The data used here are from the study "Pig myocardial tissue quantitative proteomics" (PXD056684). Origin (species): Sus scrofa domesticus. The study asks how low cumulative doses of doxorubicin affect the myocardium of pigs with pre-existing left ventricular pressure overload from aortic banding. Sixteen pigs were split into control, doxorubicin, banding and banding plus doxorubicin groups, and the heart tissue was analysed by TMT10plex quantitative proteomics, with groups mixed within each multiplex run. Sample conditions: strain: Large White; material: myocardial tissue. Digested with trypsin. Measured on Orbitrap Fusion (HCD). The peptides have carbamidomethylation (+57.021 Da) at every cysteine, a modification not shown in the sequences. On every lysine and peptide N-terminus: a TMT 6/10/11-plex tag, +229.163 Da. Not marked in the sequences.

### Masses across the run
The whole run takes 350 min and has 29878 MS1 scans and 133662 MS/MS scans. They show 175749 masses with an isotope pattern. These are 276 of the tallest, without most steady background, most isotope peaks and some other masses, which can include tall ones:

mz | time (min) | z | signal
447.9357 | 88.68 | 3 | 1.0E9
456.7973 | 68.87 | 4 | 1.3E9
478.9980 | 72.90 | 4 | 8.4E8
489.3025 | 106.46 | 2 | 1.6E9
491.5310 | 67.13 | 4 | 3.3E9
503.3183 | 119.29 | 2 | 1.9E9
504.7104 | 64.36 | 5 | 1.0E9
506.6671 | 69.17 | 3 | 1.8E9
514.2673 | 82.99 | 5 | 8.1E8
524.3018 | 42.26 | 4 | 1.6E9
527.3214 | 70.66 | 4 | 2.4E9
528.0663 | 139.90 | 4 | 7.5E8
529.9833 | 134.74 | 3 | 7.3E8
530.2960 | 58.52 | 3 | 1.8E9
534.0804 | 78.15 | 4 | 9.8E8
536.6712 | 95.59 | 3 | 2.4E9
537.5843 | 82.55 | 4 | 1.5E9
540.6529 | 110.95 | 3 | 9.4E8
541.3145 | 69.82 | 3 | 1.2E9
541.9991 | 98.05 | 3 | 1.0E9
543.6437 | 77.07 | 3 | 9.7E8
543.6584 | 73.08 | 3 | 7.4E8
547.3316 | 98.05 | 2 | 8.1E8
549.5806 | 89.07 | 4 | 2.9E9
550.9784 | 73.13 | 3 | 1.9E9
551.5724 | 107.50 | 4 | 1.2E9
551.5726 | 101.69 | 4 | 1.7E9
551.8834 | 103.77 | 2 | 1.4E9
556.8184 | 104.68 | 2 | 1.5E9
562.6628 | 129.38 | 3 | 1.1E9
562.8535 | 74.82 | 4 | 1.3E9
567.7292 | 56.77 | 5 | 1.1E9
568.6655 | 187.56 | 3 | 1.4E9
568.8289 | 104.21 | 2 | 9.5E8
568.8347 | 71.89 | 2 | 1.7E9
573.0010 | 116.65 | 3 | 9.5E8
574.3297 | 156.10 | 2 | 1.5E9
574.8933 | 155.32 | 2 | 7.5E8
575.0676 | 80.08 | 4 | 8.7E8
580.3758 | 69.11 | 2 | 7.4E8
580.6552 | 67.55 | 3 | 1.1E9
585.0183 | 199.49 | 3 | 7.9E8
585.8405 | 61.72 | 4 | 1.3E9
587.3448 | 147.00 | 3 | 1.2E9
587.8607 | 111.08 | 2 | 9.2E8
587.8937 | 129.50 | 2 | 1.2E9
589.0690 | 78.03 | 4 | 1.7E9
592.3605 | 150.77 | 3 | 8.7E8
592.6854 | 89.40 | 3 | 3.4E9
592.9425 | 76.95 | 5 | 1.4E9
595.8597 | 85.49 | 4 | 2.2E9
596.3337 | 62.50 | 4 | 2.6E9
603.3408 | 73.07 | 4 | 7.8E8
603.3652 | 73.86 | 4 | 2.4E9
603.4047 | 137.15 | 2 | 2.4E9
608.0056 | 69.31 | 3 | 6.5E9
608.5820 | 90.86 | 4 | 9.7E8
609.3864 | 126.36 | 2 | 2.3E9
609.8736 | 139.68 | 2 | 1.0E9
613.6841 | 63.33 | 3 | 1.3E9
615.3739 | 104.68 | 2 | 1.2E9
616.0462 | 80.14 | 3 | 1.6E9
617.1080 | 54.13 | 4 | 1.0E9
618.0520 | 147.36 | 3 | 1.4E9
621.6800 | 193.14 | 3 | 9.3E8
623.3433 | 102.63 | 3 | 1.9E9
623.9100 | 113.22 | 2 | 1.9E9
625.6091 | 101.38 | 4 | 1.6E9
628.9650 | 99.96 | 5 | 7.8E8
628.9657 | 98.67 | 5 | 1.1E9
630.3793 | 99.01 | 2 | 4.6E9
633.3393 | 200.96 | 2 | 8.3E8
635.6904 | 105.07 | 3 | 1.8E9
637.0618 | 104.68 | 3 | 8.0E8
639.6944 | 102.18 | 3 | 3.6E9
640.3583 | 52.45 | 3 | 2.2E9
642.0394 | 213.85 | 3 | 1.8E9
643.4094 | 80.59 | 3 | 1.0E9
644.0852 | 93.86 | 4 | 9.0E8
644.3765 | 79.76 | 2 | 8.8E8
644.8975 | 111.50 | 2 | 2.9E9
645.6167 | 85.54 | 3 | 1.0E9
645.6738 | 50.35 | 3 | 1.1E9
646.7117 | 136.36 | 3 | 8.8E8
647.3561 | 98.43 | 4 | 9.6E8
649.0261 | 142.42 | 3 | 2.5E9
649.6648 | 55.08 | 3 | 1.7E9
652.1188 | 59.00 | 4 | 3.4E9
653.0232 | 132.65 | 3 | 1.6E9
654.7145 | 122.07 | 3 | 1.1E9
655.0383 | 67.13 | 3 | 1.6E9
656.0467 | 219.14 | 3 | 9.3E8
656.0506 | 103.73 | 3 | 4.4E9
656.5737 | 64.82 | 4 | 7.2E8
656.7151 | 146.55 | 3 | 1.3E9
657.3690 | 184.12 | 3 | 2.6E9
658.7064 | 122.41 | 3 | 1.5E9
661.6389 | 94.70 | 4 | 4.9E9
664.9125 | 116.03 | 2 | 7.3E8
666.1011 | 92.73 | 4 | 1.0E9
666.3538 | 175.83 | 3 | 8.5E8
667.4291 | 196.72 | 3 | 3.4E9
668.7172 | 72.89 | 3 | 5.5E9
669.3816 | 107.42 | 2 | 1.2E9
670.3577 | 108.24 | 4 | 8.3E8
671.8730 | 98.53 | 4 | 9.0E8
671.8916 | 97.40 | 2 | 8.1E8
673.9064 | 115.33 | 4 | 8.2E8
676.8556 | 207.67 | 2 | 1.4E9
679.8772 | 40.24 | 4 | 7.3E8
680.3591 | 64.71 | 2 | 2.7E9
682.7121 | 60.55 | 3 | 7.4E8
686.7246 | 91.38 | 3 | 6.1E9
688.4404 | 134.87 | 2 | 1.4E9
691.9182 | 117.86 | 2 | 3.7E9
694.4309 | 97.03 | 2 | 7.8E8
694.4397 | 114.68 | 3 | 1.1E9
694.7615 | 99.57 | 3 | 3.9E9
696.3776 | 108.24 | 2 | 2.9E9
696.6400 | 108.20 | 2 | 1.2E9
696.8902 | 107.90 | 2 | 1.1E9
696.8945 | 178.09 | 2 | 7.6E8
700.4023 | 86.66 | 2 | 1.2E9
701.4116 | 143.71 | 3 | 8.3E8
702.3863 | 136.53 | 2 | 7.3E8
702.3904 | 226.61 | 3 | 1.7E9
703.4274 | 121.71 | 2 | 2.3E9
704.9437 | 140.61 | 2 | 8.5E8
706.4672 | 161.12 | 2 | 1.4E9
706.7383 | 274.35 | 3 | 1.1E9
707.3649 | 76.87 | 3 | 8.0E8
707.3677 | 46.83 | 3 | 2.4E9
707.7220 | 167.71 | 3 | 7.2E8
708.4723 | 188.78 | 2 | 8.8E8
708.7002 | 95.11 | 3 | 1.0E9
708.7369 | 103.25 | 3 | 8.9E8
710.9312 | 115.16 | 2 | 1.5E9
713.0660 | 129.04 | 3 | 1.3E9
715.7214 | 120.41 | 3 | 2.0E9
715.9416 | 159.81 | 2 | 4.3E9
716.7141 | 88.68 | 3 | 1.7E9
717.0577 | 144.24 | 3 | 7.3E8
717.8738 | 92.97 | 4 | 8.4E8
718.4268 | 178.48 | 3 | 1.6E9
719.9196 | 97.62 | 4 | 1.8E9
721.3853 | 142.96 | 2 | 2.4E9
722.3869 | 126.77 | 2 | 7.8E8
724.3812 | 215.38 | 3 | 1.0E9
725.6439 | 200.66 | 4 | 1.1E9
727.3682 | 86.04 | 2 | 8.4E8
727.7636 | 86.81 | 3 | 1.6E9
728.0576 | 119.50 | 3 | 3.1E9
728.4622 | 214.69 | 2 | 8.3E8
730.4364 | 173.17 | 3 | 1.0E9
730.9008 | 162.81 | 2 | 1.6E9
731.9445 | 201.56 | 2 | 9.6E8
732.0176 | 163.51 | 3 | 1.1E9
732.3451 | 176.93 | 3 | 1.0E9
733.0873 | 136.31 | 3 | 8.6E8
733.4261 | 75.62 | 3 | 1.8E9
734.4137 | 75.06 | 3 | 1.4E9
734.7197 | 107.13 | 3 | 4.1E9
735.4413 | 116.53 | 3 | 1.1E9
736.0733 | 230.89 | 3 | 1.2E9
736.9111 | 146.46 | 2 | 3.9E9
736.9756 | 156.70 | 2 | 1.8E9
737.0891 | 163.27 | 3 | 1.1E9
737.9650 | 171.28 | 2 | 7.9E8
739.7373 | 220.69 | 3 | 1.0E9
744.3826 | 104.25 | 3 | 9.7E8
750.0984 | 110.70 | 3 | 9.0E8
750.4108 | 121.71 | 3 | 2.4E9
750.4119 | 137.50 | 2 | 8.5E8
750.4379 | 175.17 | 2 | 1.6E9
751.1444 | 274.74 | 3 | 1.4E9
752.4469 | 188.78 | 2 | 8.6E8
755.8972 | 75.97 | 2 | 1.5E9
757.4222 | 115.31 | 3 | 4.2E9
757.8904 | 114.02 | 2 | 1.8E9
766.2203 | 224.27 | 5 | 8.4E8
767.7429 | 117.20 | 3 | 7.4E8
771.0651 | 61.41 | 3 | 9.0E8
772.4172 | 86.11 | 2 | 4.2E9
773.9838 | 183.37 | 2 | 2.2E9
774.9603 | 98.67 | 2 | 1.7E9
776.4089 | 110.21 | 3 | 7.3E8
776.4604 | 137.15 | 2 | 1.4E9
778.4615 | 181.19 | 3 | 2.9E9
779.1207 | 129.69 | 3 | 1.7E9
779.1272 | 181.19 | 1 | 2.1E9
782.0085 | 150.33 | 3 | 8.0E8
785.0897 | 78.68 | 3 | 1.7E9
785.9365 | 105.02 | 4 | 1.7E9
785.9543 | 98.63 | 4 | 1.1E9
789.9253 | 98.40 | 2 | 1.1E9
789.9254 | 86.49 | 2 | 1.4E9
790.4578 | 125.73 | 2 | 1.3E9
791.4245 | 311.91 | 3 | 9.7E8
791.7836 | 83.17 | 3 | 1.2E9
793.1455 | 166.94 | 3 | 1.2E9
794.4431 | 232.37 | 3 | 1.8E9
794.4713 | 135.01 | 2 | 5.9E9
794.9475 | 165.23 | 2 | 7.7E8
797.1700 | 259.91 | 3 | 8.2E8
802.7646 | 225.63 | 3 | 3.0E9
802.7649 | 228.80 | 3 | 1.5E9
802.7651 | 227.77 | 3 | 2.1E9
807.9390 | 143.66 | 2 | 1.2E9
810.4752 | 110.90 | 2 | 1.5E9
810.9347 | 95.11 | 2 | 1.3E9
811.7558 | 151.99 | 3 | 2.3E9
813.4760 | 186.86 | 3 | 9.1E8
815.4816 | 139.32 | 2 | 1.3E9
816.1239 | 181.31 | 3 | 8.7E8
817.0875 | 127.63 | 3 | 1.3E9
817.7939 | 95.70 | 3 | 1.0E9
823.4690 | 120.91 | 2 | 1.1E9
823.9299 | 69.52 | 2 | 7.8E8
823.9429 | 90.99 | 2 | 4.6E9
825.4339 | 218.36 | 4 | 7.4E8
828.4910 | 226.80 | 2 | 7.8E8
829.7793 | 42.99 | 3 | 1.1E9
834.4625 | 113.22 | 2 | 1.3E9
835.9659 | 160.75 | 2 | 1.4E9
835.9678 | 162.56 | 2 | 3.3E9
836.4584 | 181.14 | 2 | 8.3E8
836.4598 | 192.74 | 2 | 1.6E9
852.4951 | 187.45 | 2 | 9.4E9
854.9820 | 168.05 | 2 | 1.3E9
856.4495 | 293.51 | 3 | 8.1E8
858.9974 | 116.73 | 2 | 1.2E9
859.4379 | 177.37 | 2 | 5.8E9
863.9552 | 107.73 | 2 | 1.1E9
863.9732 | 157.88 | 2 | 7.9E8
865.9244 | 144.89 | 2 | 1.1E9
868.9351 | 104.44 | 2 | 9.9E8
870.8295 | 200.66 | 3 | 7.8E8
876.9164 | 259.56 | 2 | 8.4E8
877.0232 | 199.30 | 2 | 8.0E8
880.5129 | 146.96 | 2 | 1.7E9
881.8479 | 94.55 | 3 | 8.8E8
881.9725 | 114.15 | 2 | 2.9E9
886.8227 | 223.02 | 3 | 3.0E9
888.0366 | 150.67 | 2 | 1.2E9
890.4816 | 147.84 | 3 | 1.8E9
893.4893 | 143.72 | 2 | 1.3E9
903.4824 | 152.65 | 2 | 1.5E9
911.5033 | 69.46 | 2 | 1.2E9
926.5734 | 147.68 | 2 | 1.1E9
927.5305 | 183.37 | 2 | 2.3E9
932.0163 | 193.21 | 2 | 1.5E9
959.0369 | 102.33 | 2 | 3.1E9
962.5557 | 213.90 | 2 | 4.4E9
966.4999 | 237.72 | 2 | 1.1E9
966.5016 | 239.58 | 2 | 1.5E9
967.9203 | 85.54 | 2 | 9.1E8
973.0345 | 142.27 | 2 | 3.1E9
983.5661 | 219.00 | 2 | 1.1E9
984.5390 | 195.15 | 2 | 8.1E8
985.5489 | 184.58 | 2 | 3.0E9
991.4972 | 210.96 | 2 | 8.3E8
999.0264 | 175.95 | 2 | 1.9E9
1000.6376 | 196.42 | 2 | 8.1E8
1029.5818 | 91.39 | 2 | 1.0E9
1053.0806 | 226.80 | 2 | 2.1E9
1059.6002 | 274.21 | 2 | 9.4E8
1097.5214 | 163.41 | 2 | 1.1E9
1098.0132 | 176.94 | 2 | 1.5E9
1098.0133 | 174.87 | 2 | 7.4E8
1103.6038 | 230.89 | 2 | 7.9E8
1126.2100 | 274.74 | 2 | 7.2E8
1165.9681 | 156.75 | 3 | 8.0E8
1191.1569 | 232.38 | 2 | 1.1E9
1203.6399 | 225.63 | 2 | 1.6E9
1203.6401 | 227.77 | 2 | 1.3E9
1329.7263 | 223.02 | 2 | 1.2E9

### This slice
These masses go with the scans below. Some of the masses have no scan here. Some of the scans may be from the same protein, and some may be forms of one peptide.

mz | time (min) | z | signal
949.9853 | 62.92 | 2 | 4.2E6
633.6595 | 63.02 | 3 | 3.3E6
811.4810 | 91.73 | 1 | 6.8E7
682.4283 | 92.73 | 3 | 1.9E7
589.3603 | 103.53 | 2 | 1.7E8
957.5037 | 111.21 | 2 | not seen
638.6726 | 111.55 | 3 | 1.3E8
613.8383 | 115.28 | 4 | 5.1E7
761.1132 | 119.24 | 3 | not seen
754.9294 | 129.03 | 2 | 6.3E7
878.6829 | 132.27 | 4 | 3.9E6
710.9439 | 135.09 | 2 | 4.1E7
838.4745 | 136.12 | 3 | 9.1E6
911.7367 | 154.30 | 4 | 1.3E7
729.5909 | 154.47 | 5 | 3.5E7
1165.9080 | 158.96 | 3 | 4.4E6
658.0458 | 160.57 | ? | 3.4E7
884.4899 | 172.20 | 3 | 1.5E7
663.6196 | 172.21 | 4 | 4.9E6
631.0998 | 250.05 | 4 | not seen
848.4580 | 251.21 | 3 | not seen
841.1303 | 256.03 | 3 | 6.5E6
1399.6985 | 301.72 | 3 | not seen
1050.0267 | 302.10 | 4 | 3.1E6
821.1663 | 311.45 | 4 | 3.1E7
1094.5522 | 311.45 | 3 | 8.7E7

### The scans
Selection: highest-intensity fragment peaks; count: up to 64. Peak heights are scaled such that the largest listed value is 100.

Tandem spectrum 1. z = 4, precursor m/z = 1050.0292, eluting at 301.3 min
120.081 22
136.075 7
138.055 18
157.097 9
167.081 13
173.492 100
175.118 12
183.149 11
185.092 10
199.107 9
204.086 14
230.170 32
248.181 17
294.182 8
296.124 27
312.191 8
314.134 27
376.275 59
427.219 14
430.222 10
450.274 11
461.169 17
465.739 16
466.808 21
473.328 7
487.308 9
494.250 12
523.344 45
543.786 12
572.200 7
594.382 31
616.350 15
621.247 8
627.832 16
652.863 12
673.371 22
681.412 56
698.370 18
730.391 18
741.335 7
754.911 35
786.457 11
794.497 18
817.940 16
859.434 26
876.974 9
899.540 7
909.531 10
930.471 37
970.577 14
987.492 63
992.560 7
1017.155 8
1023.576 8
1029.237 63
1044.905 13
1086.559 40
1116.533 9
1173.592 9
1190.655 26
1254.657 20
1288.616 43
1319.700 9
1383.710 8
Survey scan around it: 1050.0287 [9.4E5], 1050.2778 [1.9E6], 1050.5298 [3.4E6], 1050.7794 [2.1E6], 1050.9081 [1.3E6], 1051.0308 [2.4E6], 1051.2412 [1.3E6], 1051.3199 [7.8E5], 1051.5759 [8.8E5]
Leading candidate: VSAENEAGVSDPSEILGPLTADDAFVEPTM[+15.9949]DLSAFK
Confidence in the match: strong, 90%
From: Titin (A0A8D1CN76)
Annotation: y1 (376.275), y2 (523.344), y3 (594.382), y4 (681.412), y5 (794.497), y6 (909.531), y9 (1254.657), y9(2+) (627.832), y10 (1383.710), b3 (487.308), b4 (616.350), b5 (730.391), b6 (859.434), b7 (930.471), b8 (987.492), b9 (1086.559), b10 (1173.592), b11 (1288.616), y7-CH4SO (992.560), y9-CH4SO (1190.655), y10-CH4SO (1319.700), internal GV (157.097), internal PS-H2O (167.081), internal PS (185.092), internal PT (199.107), internal PLT-H2O (294.182), internal PSE-H2O (296.124), internal PLT (312.191), internal PSE (314.134), internal PSEI (427.219), internal PTM[+15.9949]D (461.169), immonium F (120.081), whole tag (230.170)
Probably co-isolated: SLQDIIAILGM[+15.9949]DELSEEDKLTVSR/3 at m/z 1050.57, with y1 (175.118), b4 (673.371), b5 (786.457), b6 (899.540), b7 (970.577)

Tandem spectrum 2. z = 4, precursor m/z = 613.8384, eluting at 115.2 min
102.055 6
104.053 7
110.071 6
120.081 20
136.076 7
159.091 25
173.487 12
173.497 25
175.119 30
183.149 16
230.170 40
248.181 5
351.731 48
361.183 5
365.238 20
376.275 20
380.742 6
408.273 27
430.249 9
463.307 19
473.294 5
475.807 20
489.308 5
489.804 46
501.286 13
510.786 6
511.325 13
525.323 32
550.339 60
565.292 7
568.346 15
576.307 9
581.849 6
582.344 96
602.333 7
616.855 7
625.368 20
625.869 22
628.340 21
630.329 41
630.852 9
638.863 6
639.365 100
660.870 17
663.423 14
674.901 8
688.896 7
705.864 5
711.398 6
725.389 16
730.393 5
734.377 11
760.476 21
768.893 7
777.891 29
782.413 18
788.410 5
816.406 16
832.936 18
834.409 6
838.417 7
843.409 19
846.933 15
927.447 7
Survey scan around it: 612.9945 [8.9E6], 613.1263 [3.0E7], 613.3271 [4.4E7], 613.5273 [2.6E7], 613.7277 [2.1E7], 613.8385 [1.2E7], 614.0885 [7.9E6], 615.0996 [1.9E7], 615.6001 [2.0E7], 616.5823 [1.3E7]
Leading candidate: AEAEWFKENEPLSSK
Confidence in the match: very strong, 99%
From: Titin (A0A8D1CN76)
Annotation: y1 (376.275), y2 (463.307), y3 (550.339), y4 (663.423), y5 (760.476), y5(2+) (380.742), b2 (430.249), b3 (501.286), b4 (630.329), b5 (816.406), b7(2+) (660.870), b8(2+) (725.389), b9(2+) (782.413), b10(2+) (846.933), b10-NH3(2+) (838.417), a3 (473.294), a4 (602.333), a5 (788.410), internal KENE (730.393), immonium E (102.055), immonium F (120.081), immonium W (159.091), whole tag (230.170)

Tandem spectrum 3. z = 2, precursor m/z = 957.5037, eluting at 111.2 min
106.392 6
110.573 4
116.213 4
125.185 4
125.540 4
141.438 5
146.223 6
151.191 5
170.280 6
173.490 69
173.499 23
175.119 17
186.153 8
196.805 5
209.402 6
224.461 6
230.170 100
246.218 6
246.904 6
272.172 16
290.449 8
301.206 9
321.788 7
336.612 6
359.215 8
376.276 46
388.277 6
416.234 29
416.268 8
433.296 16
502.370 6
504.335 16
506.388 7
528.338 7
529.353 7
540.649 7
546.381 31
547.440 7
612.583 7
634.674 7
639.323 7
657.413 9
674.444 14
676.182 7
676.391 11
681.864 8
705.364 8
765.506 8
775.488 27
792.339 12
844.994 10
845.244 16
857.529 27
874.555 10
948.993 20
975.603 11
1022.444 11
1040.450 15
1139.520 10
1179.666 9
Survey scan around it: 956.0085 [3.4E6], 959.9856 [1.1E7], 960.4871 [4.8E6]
Leading candidate: ADSCEFTVTGLQK
Confidence in the match: very strong, 99%
From: Titin (A0A8D1CN76)
Annotation: y1 (376.276), y2 (504.335), y4 (674.444), y5 (775.488), y6 (874.555), y7 (975.603), b1 (301.206), b2 (416.234), b5 (792.339), b7 (1040.450), b8 (1139.520), y4-NH3 (657.413), y6-NH3 (857.529), b7-H2O (1022.444), precursor-NH3(2+) (948.993), whole tag (230.170)

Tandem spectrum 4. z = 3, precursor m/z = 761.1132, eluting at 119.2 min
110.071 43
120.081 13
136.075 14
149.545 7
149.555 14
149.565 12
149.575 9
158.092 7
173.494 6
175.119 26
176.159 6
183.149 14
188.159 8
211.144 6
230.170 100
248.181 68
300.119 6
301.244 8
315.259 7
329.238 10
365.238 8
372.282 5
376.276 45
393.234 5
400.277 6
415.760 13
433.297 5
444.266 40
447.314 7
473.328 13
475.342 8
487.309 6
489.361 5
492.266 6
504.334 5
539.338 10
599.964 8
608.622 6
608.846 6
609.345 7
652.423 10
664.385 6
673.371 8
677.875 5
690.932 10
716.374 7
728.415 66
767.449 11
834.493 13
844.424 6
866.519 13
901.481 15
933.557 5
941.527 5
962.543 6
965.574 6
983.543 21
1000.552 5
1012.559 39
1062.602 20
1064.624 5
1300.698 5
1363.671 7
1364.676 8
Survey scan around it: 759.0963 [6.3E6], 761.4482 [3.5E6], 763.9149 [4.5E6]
Leading candidate: GISGEIDVNVIARPSAPK
Confidence in the match: strong, 90%
From: Titin (A0A8D1CN76)
Annotation: y1 (376.276), y2 (473.328), y11(2+) (690.932), y16(2+) (941.527), b2 (400.277), b3 (487.309), b5 (673.371), b7 (901.481), b8 (1000.552), a2 (372.282), whole tag (230.170)

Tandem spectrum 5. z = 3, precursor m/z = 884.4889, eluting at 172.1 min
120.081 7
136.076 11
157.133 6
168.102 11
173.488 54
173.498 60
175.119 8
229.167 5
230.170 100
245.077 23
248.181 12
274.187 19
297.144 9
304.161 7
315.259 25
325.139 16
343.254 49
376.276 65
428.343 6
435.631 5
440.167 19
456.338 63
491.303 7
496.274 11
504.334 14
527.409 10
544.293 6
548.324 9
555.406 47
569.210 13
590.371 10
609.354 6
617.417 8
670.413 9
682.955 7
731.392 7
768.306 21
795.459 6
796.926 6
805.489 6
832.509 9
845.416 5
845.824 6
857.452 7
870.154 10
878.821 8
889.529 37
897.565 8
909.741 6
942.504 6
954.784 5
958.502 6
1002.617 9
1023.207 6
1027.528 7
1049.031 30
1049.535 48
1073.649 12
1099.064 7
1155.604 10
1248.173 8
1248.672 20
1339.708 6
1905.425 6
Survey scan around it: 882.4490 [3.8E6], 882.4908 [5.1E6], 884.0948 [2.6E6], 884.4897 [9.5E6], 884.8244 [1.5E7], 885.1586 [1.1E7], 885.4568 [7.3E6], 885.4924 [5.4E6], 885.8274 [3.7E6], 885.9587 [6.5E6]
Leading candidate: ILVPSTGYPRPTATWSFGDK
Confidence in the match: strong, 90%
From: Titin (A0A8D1CN76)
Annotation: y1 (376.276), y2 (491.303), y3 (548.324), y17(2+) (1049.031), b1 (343.254), b2 (456.338), b3 (555.406), b7 (897.565), a1 (315.259), a2 (428.343), a3 (527.409), precursor-NH3(3+) (878.821), immonium F (120.081), immonium Y (136.076), whole tag (230.170), y17(2+) isotope (1049.535)

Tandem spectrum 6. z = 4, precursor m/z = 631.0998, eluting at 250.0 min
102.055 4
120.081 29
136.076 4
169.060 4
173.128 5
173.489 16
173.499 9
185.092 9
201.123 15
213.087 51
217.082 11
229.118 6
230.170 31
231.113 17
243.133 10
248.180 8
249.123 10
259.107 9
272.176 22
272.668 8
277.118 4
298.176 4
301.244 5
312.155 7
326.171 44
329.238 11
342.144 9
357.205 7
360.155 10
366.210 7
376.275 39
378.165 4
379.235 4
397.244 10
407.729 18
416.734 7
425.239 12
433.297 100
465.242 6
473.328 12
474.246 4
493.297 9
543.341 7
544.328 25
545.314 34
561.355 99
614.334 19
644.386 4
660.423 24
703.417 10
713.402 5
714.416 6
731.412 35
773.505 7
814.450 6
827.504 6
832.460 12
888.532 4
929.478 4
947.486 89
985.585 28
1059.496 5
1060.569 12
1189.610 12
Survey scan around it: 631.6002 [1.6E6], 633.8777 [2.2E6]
Leading candidate: VTDSVTDLEFTVPDLVQGK
Confidence in the match: very strong, 99%
From: Titin (A0A8D1CN76)
Annotation: y1 (376.275), y2 (433.297), y3 (561.355), y4 (660.423), y5 (773.505), y6 (888.532), y7 (985.585), y7(2+) (493.297), b1 (329.238), b3 (545.314), b5 (731.412), b6 (832.460), b7 (947.486), b8 (1060.569), b9 (1189.610), y3-H2O (543.341), y3-NH3 (544.328), y3-NH3(2+) (272.668), b4-H2O (614.334), b5-H2O (713.402), b6-H2O (814.450), b7-H2O (929.478), a1 (301.244), a5 (703.417), internal VT-CO (173.128), internal PD-CO (185.092), internal VT (201.123), internal PD (213.087), internal TD (217.082), internal DL (229.118), internal FT-H2O (231.113), internal LE (243.133), internal FT (249.123), internal EF-H2O (259.107), internal EF (277.118), internal TVP (298.176), internal VPD (312.155), internal PDL (326.171), internal EFT-H2O (360.155), internal EFT (378.165), internal VPDL (425.239), immonium E (102.055), immonium F (120.081), whole tag (230.170)

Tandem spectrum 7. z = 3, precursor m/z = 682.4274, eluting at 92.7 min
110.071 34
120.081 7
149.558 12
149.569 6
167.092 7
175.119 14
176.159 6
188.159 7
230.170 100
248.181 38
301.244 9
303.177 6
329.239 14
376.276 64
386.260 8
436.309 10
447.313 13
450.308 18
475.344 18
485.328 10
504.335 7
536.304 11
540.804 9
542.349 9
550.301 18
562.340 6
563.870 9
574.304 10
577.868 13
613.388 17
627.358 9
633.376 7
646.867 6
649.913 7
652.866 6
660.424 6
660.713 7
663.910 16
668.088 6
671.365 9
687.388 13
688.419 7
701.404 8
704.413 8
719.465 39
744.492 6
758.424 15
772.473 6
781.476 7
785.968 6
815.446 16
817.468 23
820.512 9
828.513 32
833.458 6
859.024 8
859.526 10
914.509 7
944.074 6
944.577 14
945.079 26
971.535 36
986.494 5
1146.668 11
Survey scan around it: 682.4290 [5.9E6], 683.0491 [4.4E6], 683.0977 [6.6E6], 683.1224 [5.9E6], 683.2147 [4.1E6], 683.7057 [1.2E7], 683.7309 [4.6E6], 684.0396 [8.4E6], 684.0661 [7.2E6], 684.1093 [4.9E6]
Leading candidate: VGVGKPSAATPFVK
Confidence in the match: very strong, 99%
From: Titin (A0A8D1CN76)
Annotation: y1 (376.276), y2 (475.344), y4 (719.465), y5 (820.512), y9 (1146.668), y13(2+) (859.024), b1 (329.239), b2 (386.260), b3 (485.328), b4 (542.349), b5(2+) (450.308), b8(2+) (577.868), b9(2+) (613.388), b10(2+) (663.910), b12(2+) (785.968), y7-H2O (944.577), y11-NH3(2+) (772.473), a1 (301.244), immonium F (120.081), whole tag (230.170), y13(2+) isotope (859.526)

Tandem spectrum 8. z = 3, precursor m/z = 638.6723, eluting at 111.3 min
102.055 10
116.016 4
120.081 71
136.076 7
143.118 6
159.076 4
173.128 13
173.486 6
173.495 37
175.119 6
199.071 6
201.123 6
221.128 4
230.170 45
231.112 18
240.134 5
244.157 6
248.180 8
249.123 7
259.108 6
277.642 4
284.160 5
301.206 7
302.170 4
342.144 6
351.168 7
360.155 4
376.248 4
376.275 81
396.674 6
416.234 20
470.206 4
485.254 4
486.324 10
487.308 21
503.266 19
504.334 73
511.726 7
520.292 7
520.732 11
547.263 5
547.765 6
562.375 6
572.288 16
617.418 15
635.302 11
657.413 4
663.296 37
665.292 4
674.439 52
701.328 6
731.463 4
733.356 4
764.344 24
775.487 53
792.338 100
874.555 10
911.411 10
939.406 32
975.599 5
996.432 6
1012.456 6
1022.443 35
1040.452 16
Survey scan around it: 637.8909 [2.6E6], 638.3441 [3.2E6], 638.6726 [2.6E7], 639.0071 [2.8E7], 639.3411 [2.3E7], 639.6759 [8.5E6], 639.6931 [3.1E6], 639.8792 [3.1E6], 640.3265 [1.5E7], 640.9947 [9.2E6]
Same neutral mass as scan 3, at another charge and at about the same time. Shared peaks include scan 3's b5, b7, y1, y2, y4, y5, y6 and y7.
Leading candidate: ADSCEFTVTGLQK
Confidence in the match: very strong, 99%
From: Titin (A0A8D1CN76)
Annotation: y1 (376.275), y2 (504.334), y3 (617.418), y4 (674.439), y5 (775.487), y6 (874.555), y7 (975.599), b1 (301.206), b2 (416.234), b3 (503.266), b4 (663.296), b5 (792.338), b6 (939.406), b7 (1040.452), y2-H2O (486.324), y2-NH3 (487.308), y2-NH3(2+) (244.157), y4-NH3 (657.413), b3-H2O (485.254), b7-H2O (1022.443), a4 (635.302), a5 (764.344), a6 (911.411), a7 (1012.456), internal TG (159.076), internal TV-CO (173.128), internal TV (201.123), internal FT-CO (221.128), internal FT-H2O (231.112), internal FT (249.123), internal TVT-H2O (284.160), internal TVT (302.170), immonium E (102.055), immonium F (120.081), whole tag (230.170)

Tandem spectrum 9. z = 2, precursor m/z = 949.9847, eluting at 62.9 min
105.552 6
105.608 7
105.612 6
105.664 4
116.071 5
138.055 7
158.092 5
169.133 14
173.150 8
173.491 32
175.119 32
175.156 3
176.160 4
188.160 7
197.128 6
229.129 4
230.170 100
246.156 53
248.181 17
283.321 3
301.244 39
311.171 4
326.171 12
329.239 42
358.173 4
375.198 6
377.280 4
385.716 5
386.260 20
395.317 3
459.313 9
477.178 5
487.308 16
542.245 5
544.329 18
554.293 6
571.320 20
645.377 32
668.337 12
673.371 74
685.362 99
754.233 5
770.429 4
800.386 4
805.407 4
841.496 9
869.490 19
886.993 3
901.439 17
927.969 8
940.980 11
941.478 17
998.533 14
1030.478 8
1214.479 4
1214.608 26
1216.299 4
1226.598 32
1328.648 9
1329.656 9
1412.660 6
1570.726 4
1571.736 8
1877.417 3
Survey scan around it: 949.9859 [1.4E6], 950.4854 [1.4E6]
Leading candidate: VGTGEPVETDNPVEAR
Confidence in the match: very strong, 99%
From: Titin (A0A8D1CN76)
Annotation: y1 (175.119), y2 (246.156), y3 (375.198), y5 (571.320), y6 (685.362), y7 (800.386), y8 (901.439), y9 (1030.478), y11 (1226.598), y13 (1412.660), y15 (1570.726), b1 (329.239), b2 (386.260), b3 (487.308), b4 (544.329), b5 (673.371), b6 (770.429), b7 (869.490), b8 (998.533), b10 (1214.608), b11 (1328.648), y1-NH3 (158.092), y2-NH3 (229.129), y3-NH3 (358.173), y5-NH3 (554.293), y6-NH3 (668.337), a1 (301.244), a3 (459.313), a5 (645.377), a7 (841.496), precursor-H2O(2+) (940.980), precursor-NH3(2+) (941.478), internal PV-CO (169.133), internal PV (197.128), internal NPV (311.171), internal EPV (326.171), internal PVETD (542.245), whole tag (230.170), b11 isotope (1329.656)

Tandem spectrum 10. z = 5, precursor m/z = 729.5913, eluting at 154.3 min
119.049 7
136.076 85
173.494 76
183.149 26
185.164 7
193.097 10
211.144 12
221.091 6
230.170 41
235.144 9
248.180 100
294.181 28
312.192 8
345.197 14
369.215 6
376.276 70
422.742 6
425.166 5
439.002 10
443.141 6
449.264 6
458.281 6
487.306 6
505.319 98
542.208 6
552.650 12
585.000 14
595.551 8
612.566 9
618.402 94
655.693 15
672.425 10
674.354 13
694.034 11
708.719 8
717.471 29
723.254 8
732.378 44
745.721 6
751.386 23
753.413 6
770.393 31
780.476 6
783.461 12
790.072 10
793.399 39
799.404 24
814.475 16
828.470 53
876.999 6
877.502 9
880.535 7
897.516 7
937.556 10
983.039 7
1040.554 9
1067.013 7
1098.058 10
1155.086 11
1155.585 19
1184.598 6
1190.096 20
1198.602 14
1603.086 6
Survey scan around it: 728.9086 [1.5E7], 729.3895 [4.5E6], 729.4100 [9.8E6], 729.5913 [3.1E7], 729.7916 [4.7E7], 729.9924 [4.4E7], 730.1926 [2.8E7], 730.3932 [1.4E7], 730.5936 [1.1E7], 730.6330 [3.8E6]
Leading candidate: TKDSVHLTWEPPDDDGGSPLTGYVIEK
Confidence in the match: strong, 90%
From: Titin (A0A8D1CN76)
Annotation: y1 (376.276), y2 (505.319), y3 (618.402), y4 (717.471), y5 (880.535), y6 (937.556), b10(2+) (828.470), b10(3+) (552.650), b11(2+) (876.999), b11(3+) (585.000), b13(2+) (983.039), b13(3+) (655.693), b14(2+) (1040.554), b14(3+) (694.034), b15(2+) (1098.058), b15(3+) (732.378), b16(3+) (751.386), b17(2+) (1155.086), b17(3+) (770.393), b18(2+) (1198.602), b18(3+) (799.404), y2-H2O (487.306), b18-NH3(2+) (1190.096), internal PL-CO (183.149), internal PL (211.144), internal PLT-H2O (294.181), internal PLT (312.192), internal PLTG (369.215), internal PDDD (443.141), immonium Y (136.076), whole tag (230.170), b11(2+) isotope (877.502), b17(2+) isotope (1155.585)

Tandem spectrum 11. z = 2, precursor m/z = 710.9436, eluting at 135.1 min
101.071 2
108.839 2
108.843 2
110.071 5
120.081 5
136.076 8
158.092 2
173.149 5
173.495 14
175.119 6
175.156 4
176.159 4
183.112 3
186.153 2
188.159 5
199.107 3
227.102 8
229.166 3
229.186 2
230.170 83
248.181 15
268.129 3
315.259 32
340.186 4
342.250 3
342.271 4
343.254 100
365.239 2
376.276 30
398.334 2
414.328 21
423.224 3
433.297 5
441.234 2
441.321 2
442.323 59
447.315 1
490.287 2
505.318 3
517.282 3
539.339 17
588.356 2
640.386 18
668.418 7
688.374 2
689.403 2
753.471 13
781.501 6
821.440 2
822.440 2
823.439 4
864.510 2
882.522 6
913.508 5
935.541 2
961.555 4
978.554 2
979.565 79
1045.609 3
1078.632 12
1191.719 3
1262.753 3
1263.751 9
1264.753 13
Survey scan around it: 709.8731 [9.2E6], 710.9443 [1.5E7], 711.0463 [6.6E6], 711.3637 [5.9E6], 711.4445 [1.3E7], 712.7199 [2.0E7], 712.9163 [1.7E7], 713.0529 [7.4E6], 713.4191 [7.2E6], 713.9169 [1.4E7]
Leading candidate: LVPELTYK
Confidence in the match: very strong, 99%
From: Titin (A0A8D1CN76)
Annotation: y1 (376.276), y2 (539.339), y3 (640.386), y4 (753.471), y6 (979.565), y6(2+) (490.287), y7 (1078.632), b1 (343.254), b2 (442.323), b4 (668.418), b5 (781.501), b7 (1045.609), y5-H2O (864.510), y6-H2O (961.555), a1 (315.259), a2 (414.328), internal PE-CO (199.107), internal PE (227.102), internal PEL (340.186), internal PELT (441.234), immonium Y (136.076), whole tag (230.170)

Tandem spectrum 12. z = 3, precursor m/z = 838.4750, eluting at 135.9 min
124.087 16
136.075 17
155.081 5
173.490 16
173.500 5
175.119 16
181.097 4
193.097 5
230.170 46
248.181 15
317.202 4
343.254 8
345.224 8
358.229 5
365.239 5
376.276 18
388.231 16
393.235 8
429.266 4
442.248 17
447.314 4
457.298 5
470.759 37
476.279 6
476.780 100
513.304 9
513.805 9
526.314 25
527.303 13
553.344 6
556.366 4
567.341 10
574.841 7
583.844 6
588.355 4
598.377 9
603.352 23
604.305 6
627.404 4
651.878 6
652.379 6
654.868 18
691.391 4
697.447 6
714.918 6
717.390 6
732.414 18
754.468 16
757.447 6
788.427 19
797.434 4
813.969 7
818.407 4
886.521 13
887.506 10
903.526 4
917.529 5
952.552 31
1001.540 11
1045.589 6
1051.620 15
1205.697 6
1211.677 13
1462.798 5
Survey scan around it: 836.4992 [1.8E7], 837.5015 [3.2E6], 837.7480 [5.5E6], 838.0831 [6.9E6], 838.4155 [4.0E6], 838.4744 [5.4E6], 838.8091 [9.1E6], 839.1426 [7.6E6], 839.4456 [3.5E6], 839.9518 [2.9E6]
Leading candidate: SKYDVPGPPLNVAITDVNR
Confidence in the match: very strong, 99%
From: Titin (A0A8D1CN76)
Annotation: y1 (175.119), y3 (388.231), y5 (604.305), y6 (717.390), y7 (788.427), y9 (1001.540), y11 (1211.677), y12(2+) (654.868), y14 (1462.798), b1 (317.202), b4 (952.552), b4(2+) (476.780), b5 (1051.620), b5(2+) (526.314), b6(2+) (574.841), b7 (1205.697), b7(2+) (603.352), b8(2+) (651.878), b11(2+) (813.969), internal PG (155.081), immonium Y (136.075), whole tag (230.170), b8(2+) isotope (652.379)

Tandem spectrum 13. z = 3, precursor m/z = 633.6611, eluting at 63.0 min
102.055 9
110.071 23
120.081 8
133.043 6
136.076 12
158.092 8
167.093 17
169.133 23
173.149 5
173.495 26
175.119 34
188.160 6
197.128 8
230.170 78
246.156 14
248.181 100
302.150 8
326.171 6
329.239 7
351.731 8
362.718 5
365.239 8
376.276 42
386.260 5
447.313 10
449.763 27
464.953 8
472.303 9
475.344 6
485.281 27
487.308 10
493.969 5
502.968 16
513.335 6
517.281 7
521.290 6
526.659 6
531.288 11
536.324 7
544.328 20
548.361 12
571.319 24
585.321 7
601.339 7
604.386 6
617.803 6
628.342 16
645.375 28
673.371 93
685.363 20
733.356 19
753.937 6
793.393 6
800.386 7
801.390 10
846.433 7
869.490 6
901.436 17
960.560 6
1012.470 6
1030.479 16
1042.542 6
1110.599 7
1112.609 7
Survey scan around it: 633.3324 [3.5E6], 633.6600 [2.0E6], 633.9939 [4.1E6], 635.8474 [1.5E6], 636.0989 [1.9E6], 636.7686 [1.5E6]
The same neutral mass as scan 9, in a different charge state and at about the same time. Recurring here: scan 9's b7, y1, y2, y5, y6, y7, y8 and y9.
Leading candidate: VGTGEPVETDNPVEAR
Confidence in the match: very strong, 99%
From: Titin (A0A8D1CN76)
Annotation: y1 (175.119), y2 (246.156), y5 (571.319), y6 (685.363), y7 (800.386), y8 (901.436), y9 (1030.479), b1 (329.239), b2 (386.260), b3 (487.308), b4 (544.328), b5 (673.371), b7 (869.490), y1-NH3 (158.092), y9-H2O (1012.470), a5 (645.375), internal EPV (326.171), immonium E (102.055), whole tag (230.170)

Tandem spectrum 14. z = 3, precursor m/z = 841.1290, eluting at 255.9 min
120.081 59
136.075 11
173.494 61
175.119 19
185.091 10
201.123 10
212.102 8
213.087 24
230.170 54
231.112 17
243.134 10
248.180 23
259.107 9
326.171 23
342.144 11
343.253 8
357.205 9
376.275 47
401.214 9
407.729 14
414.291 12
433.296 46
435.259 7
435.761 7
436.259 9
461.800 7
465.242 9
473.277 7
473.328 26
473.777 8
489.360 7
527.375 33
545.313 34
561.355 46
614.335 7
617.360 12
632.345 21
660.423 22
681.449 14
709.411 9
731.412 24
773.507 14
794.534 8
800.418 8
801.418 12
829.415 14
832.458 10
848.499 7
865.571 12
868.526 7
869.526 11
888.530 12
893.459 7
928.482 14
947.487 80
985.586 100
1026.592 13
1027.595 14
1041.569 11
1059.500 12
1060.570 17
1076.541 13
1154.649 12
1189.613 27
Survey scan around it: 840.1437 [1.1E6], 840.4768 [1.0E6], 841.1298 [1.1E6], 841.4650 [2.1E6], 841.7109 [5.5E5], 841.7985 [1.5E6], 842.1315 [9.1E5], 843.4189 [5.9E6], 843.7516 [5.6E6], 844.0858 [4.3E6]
Same neutral mass as scan 6, at another charge, but 6 min later. Recurring here: scan 6's b9, y1, y2, y3, y4, y5, y6 and y7.
Leading candidate: VTDSVTDLEFTVPDLVQGK
Confidence in the match: very strong, 99%
From: Titin (A0A8D1CN76)
Annotation: y1 (376.275), y2 (433.296), y3 (561.355), y4 (660.423), y5 (773.507), y6 (888.530), y7 (985.586), b3 (545.313), b4 (632.345), b5 (731.412), b6 (832.458), b7 (947.487), b8 (1060.570), b9 (1189.613), y6-H2O(2+) (435.761), y6-NH3(2+) (436.259), b4-H2O (614.335), internal PD-CO (185.091), internal VT (201.123), internal PD (213.087), internal LE (243.134), internal PDL (326.171), immonium F (120.081), whole tag (230.170)

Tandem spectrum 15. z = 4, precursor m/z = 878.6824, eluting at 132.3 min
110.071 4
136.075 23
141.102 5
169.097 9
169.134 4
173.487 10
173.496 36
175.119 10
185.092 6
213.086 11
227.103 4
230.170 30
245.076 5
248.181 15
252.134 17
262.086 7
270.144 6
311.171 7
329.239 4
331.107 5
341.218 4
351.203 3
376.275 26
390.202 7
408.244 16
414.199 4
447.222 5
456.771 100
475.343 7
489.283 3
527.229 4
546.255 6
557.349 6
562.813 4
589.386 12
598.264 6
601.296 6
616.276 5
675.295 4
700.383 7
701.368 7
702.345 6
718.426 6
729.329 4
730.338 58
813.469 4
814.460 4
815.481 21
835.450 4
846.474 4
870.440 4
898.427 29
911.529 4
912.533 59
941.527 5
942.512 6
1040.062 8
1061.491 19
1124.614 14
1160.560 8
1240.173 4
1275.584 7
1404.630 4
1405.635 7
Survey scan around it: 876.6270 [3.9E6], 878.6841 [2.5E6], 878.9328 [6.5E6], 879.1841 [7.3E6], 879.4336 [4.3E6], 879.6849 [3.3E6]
Leading candidate: CGPGEPAYVDEPVNM[+15.9949]SAPATVPDPPENVK
Confidence in the match: very strong, 99%
From: Titin (A0A8D1CN76)
Annotation: y1 (376.275), y2 (475.343), y3 (589.386), y4 (718.426), y5 (815.481), y5(2+) (408.244), y6 (912.533), y6(2+) (456.771), y8 (1124.614), y8(2+) (562.813), b1 (390.202), b2 (447.222), b4 (601.296), b5 (730.338), b7 (898.427), b8 (1061.491), b9 (1160.560), b10 (1275.584), b11 (1404.630), y4-NH3(2+) (351.203), a5 (702.345), internal PA-CO (141.102), internal PA (169.097), internal PD-CO (185.092), internal PD (213.086), internal EP (227.103), internal DE (245.076), internal PAT-H2O (252.134), internal NM[+15.9949] (262.086), internal PAT (270.144), internal PVN (311.171), internal PAYVD (546.255), internal PVNM[+15.9949]SA (616.276), internal PAYVDE (675.295), immonium Y (136.075), whole tag (230.170), b11 isotope (1405.635)

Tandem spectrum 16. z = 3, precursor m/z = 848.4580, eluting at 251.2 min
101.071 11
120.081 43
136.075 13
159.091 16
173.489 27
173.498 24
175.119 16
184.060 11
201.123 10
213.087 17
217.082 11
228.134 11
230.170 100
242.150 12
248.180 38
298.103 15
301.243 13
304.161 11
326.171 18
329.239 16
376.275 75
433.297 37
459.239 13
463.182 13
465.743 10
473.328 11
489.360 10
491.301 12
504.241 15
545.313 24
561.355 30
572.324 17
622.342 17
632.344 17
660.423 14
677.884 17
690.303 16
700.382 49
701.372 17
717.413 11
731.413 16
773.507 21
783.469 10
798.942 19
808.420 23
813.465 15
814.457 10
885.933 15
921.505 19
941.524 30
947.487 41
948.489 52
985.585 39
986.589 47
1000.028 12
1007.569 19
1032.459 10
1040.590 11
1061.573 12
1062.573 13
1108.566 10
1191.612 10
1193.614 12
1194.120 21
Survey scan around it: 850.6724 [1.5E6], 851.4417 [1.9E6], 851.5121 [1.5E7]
Compared with scan 6, this peptide measures about 21.98 Da heavier. The peaks in common include that scan's b3, b5, b7, y1, y2, y3, y4 and y5. Moved by the same mass: that scan's y7 to 1007.569.
Leading candidate: VTDSVTDLEFTVPDLVQGK with a sodium ion in place of a proton (+21.982 Da); the site is not settled
Confidence in the match: strong, 90%
From: Titin (A0A8D1CN76)
Annotation: y1 (376.275), y2 (433.297), y3 (561.355), y4 (660.423), y5 (773.507), y7 (1007.569), y10(2+) (677.884), y12(2+) (798.942), y16(2+) (1000.028), b1 (329.239), b3 (545.313), b4 (632.344), b5 (731.413), b7 (947.487), b6-H2O (814.457), a1 (301.243), immonium Q (101.071), immonium F (120.081), whole tag (230.170)

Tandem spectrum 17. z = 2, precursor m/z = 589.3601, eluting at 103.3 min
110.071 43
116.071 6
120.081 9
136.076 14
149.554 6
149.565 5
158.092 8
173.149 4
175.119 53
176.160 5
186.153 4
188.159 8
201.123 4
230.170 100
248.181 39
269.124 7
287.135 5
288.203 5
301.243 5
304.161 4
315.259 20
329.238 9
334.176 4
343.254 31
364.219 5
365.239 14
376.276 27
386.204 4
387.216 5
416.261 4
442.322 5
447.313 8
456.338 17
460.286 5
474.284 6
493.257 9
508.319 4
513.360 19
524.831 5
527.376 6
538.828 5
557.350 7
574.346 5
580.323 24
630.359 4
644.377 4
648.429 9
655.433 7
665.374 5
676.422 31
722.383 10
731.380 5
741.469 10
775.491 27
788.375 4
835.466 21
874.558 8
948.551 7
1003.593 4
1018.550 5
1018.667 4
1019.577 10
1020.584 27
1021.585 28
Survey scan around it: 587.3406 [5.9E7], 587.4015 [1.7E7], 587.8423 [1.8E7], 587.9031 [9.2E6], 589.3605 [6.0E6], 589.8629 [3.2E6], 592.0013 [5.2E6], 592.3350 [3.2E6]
Leading candidate: IIGYVVER
Confidence in the match: very strong, 99%
From: Titin (A0A8D1CN76)
Annotation: y1 (175.119), y2 (304.161), y6 (722.383), y7 (835.466), b1 (343.254), b2 (456.338), b3 (513.360), b4 (676.422), b5 (775.491), b6 (874.558), b7 (1003.593), y1-NH3 (158.092), y2-NH3 (287.135), y3-NH3 (386.204), a1 (315.259), a4 (648.429), internal IGY (334.176), immonium Y (136.076), whole tag (230.170)

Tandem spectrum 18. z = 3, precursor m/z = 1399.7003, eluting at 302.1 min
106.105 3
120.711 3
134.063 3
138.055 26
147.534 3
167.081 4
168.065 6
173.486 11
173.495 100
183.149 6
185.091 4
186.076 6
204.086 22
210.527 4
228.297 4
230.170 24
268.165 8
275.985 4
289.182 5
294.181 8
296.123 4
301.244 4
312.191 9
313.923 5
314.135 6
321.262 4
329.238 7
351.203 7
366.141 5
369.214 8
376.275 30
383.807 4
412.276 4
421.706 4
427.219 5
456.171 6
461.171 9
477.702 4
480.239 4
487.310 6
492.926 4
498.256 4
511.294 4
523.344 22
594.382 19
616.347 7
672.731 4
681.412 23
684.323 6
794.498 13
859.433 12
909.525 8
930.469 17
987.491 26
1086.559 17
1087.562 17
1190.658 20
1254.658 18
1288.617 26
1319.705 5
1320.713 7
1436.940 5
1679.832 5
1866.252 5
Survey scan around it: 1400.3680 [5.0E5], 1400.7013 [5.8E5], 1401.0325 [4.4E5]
Same neutral mass as scan 1, at another charge. Shared peaks include that scan's b11, y1, y2, y3, y4, y5, y6 and y9.
Leading candidate: VSAENEAGVSDPSEILGPLTADDAFVEPTM[+15.9949]DLSAFK
Confidence in the match: strong, 90%
From: Titin (A0A8D1CN76)
Annotation: y1 (376.275), y2 (523.344), y3 (594.382), y4 (681.412), y5 (794.498), y6 (909.525), y9 (1254.658), b1 (329.238), b3 (487.310), b4 (616.347), b6 (859.433), b7 (930.469), b8 (987.491), b9 (1086.559), b11 (1288.617), y3-NH3(2+) (289.182), y9-CH4SO (1190.658), y10-CH4SO (1319.705), a1 (301.244), internal LGP (268.165), internal PLT-H2O (294.181), internal PSE-H2O (296.123), internal PLT (312.191), internal PSE (314.135), internal GPLT (369.214), internal PSEI (427.219), internal PTM[+15.9949]D (461.171), internal PLTAD (498.256), whole tag (230.170), b9 isotope (1087.562), y10-CH4SO isotope (1320.713)

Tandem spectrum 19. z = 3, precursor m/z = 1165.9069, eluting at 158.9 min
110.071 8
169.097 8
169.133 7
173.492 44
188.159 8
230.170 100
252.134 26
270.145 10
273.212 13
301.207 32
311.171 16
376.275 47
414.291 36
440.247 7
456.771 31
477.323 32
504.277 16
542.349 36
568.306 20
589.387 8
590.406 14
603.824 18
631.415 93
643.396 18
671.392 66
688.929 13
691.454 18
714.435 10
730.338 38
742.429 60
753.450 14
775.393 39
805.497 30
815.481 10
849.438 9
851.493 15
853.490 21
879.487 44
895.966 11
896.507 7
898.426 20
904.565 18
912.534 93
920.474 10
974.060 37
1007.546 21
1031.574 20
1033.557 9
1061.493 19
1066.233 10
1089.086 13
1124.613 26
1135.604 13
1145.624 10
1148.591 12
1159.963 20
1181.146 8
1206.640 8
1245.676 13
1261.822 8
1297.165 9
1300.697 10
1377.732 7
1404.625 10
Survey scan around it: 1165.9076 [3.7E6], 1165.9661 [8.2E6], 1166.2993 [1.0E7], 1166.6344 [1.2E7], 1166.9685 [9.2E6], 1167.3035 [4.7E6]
Against scan 15, the neutral mass is about 16.00 Da lighter. Shared peaks include scan 15's b8, b11, y1, y3, y5, y6, y6(2+) and y8.
Leading candidate: CGPGEPAYVDEPVNMSAPATVPDPPENVK
Confidence in the match: strong, 90%
From: Titin (A0A8D1CN76)
Annotation: y1 (376.275), y3 (589.387), y5 (815.481), y6 (912.534), y6(2+) (456.771), y8 (1124.613), b5 (730.338), b7 (898.426), b8 (1061.493), b11 (1404.625), internal PAT-H2O (252.134), internal PAT (270.145), internal PVN (311.171), whole tag (230.170)
Probably co-isolated: ALQEAHQQALDDLQAEEDKVNTLTK/3 at m/z 1165.97, with b2 (414.291), y2 (477.323), b3 (542.349), y3 (590.406), b4 (671.392), y4 (691.454), b5 (742.429), y5 (805.497), b6 (879.487), y6 (904.565), b7 (1007.546), b8 (1135.604), b9 (1206.640), y7 (1261.822)

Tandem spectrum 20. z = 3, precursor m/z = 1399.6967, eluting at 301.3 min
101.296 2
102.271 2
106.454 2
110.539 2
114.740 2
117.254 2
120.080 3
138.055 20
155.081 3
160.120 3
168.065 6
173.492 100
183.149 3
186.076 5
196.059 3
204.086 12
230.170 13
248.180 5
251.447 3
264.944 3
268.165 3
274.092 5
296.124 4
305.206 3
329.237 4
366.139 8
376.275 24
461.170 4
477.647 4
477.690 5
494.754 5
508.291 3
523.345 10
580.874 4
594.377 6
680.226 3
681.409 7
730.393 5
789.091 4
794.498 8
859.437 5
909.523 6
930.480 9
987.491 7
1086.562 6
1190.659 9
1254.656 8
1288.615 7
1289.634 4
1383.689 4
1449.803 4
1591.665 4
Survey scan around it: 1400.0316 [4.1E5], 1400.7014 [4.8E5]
Same precursor as scan 18. Recurring here: scan 18's b11, y1, y2, y3, y4, y5, y6 and y9.
Leading candidate: VSAENEAGVSDPSEILGPLTADDAFVEPTM[+15.9949]DLSAFK
Confidence in the match: strong, 90%
From: Titin (A0A8D1CN76)
Annotation: y1 (376.275), y2 (523.345), y3 (594.377), y4 (681.409), y5 (794.498), y6 (909.523), y9 (1254.656), y10 (1383.689), b1 (329.237), b5 (730.393), b6 (859.437), b7 (930.480), b8 (987.491), b9 (1086.562), b11 (1288.615), y9-CH4SO (1190.659), internal LGP (268.165), internal PTM[+15.9949]D (461.170), immonium F (120.080), whole tag (230.170)

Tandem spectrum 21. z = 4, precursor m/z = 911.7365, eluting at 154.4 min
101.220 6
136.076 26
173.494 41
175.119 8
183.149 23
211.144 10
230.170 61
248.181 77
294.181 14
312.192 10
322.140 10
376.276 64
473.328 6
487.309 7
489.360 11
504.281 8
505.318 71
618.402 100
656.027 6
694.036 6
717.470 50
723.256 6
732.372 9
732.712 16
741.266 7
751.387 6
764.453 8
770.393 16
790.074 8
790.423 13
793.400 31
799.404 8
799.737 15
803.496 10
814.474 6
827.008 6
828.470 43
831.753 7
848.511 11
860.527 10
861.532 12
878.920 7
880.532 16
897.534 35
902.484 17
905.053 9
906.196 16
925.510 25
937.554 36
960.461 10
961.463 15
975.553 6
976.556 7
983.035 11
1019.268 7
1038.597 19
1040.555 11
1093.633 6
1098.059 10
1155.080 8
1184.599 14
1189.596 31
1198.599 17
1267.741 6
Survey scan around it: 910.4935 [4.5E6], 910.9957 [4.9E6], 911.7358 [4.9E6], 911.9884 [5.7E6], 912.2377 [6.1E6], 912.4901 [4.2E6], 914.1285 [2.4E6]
Same neutral mass as scan 10, in a different charge state and at about the same time. Shared peaks include that scan's b18(2+), b18(3+), y1, y2, y3, y4, y5 and y6.
Leading candidate: TKDSVHLTWEPPDDDGGSPLTGYVIEK
Confidence in the match: strong, 90%
From: Titin (A0A8D1CN76)
Annotation: y1 (376.276), y2 (505.318), y3 (618.402), y4 (717.470), y5 (880.532), y6 (937.554), y7 (1038.597), b3 (803.496), b10(2+) (828.470), b12(2+) (925.510), b13(2+) (983.035), b14(2+) (1040.555), b14(3+) (694.036), b15(2+) (1098.059), b15(3+) (732.372), b16(3+) (751.387), b17(2+) (1155.080), b17(3+) (770.393), b18(2+) (1198.599), b18(3+) (799.404), b19(3+) (831.753), y2-H2O (487.309), b18-H2O(2+) (1189.596), internal PL-CO (183.149), internal PL (211.144), internal PLT-H2O (294.181), internal PLT (312.192), internal TGY (322.140), immonium Y (136.076), whole tag (230.170), b15(3+) isotope (732.712), b18(3+) isotope (799.737)

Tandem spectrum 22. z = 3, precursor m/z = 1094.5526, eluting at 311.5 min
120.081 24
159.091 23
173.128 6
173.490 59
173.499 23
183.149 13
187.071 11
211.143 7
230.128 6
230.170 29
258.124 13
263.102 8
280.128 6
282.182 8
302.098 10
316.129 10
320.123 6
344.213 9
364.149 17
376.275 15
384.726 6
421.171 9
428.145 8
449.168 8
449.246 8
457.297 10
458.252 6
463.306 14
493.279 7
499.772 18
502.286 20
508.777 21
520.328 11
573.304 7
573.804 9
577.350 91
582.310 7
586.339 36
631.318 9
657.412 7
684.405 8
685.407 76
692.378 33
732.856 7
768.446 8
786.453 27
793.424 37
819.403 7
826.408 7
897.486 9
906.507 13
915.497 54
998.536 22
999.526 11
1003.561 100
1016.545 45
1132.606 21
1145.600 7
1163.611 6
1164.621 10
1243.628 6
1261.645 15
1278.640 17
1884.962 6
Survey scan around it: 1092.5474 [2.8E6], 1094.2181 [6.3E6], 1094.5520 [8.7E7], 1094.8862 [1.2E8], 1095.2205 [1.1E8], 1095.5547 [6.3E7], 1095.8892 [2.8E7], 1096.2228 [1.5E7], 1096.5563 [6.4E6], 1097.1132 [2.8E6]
Leading candidate: NLEVTETFDGEVSLAWEEPLTDGGSK
Confidence in the match: very strong, 99%
From: Titin (A0A8D1CN76)
Annotation: y1 (376.275), y2 (463.306), y3 (520.328), y4 (577.350), y5 (692.378), y6 (793.424), y7 (906.507), y8 (1003.561), y8(2+) (502.286), y9 (1132.606), y10 (1261.645), b1 (344.213), b2 (457.297), b3 (586.339), b4 (685.407), b5 (786.453), b6 (915.497), b7 (1016.545), b8 (1163.611), b9 (1278.640), y8-H2O(2+) (493.279), y10-H2O (1243.628), b5-H2O (768.446), b6-H2O (897.486), b7-H2O (998.536), b7-NH3 (999.526), b8-H2O (1145.600), a4 (657.412), internal PL-CO (183.149), internal GE (187.071), internal PL (211.143), internal AW-CO (230.128), internal AW (258.124), internal FD (263.102), internal DGE (302.098), internal WE (316.129), internal FDG (320.123), internal TFD (364.149), internal TFDG (421.171), internal FDGE (449.168), immonium F (120.081), immonium W (159.091), whole tag (230.170)

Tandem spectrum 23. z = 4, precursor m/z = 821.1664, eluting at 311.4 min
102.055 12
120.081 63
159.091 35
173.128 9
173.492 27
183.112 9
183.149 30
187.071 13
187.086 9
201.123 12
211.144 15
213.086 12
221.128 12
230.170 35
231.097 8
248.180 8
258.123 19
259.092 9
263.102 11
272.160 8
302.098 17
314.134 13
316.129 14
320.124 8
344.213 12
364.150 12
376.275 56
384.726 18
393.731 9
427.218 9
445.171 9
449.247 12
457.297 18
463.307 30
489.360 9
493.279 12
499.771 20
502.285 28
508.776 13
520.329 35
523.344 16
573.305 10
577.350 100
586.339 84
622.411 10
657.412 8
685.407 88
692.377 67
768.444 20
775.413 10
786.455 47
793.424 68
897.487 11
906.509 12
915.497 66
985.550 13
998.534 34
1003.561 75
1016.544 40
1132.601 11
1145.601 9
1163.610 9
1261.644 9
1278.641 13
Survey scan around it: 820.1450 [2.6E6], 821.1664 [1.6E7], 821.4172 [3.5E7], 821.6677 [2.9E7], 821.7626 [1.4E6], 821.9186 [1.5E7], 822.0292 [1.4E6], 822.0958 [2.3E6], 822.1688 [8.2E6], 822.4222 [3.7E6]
The same neutral mass as scan 22, in a different charge state and at about the same time. Recurring here: scan 22's y4, y5, y6, y7, y8, y8(2+), y9 and y10.
Leading candidate: NLEVTETFDGEVSLAWEEPLTDGGSK
Confidence in the match: very strong, 99%
From: Titin (A0A8D1CN76)
Annotation: y1 (376.275), y2 (463.307), y3 (520.329), y4 (577.350), y5 (692.377), y6 (793.424), y7 (906.509), y8 (1003.561), y8(2+) (502.285), y9 (1132.601), y10 (1261.644), b1 (344.213), b2 (457.297), b3 (586.339), b4 (685.407), b5 (786.455), b6 (915.497), b7 (1016.544), b8 (1163.610), b9 (1278.641), y6-H2O (775.413), y8-H2O (985.550), y8-H2O(2+) (493.279), b5-H2O (768.444), b6-H2O (897.487), b7-H2O (998.534), b8-H2O (1145.601), a4 (657.412), internal VT-CO (173.128), internal VT-H2O (183.112), internal PL-CO (183.149), internal GE (187.071), internal VT (201.123), internal PL (211.144), internal TE-H2O (213.086), internal TE (231.097), internal AW (258.123), internal EE (259.092), internal FD (263.102), internal SLA (272.160), internal DGE (302.098), internal WE (316.129), internal FDG (320.124), internal TFD (364.150), internal PLTD (427.218), internal WEE (445.171), immonium E (102.055), immonium F (120.081), immonium W (159.091), whole tag (230.170)

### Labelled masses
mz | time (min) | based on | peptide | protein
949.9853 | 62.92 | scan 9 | VGTGEPVETDNPVEAR | Titin (A0A8D1CN76)
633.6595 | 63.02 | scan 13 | VGTGEPVETDNPVEAR | Titin (A0A8D1CN76)
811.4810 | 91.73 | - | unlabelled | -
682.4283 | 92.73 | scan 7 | VGVGKPSAATPFVK | Titin (A0A8D1CN76)
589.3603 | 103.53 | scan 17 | IIGYVVER | Titin (A0A8D1CN76)
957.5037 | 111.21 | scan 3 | ADSCEFTVTGLQK | Titin (A0A8D1CN76)
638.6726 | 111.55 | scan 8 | ADSCEFTVTGLQK | Titin (A0A8D1CN76)
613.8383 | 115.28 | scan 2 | AEAEWFKENEPLSSK | Titin (A0A8D1CN76)
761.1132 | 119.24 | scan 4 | GISGEIDVNVIARPSAPK | Titin (A0A8D1CN76)
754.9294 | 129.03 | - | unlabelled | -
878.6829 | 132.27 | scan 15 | CGPGEPAYVDEPVNM[+15.9949]SAPATVPDPPENVK | Titin (A0A8D1CN76)
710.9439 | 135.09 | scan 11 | LVPELTYK | Titin (A0A8D1CN76)
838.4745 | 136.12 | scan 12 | SKYDVPGPPLNVAITDVNR | Titin (A0A8D1CN76)
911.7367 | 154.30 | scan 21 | TKDSVHLTWEPPDDDGGSPLTGYVIEK | Titin (A0A8D1CN76)
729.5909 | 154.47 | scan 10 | TKDSVHLTWEPPDDDGGSPLTGYVIEK | Titin (A0A8D1CN76)
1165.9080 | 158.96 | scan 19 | CGPGEPAYVDEPVNMSAPATVPDPPENVK | Titin (A0A8D1CN76)
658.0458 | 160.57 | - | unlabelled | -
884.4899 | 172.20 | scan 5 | ILVPSTGYPRPTATWSFGDK | Titin (A0A8D1CN76)
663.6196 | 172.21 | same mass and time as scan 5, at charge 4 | ILVPSTGYPRPTATWSFGDK | Titin (A0A8D1CN76)
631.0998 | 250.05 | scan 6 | VTDSVTDLEFTVPDLVQGK | Titin (A0A8D1CN76)
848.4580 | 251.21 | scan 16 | VTDSVTDLEFTVPDLVQGK plus a sodium ion in place of a proton (+21.982 Da), site not determined | Titin (A0A8D1CN76)
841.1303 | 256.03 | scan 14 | VTDSVTDLEFTVPDLVQGK | Titin (A0A8D1CN76)
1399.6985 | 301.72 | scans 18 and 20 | VSAENEAGVSDPSEILGPLTADDAFVEPTM[+15.9949]DLSAFK | Titin (A0A8D1CN76)
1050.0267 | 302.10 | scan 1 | VSAENEAGVSDPSEILGPLTADDAFVEPTM[+15.9949]DLSAFK | Titin (A0A8D1CN76)
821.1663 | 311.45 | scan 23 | NLEVTETFDGEVSLAWEEPLTDGGSK | Titin (A0A8D1CN76)
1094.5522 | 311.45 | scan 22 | NLEVTETFDGEVSLAWEEPLTDGGSK | Titin (A0A8D1CN76)

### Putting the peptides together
- Scans 1, 2, 3, 4, 5, 6, 7, 8, 9, 10, 11, 12, 13, 14, 15, 16, 17, 18, 19, 20, 21, 22 and 23: 14 peptides of Titin (A0A8D1CN76). These scans cover residues 6626-6640, 6692-6725, 6740-6752, 6767-6801, 6868-6881, 6942-6949, 6963-6998, 7011-7030, 7072-7089, 7097-7123, 7134-7152 and 7164-7192 of its 27023 residues.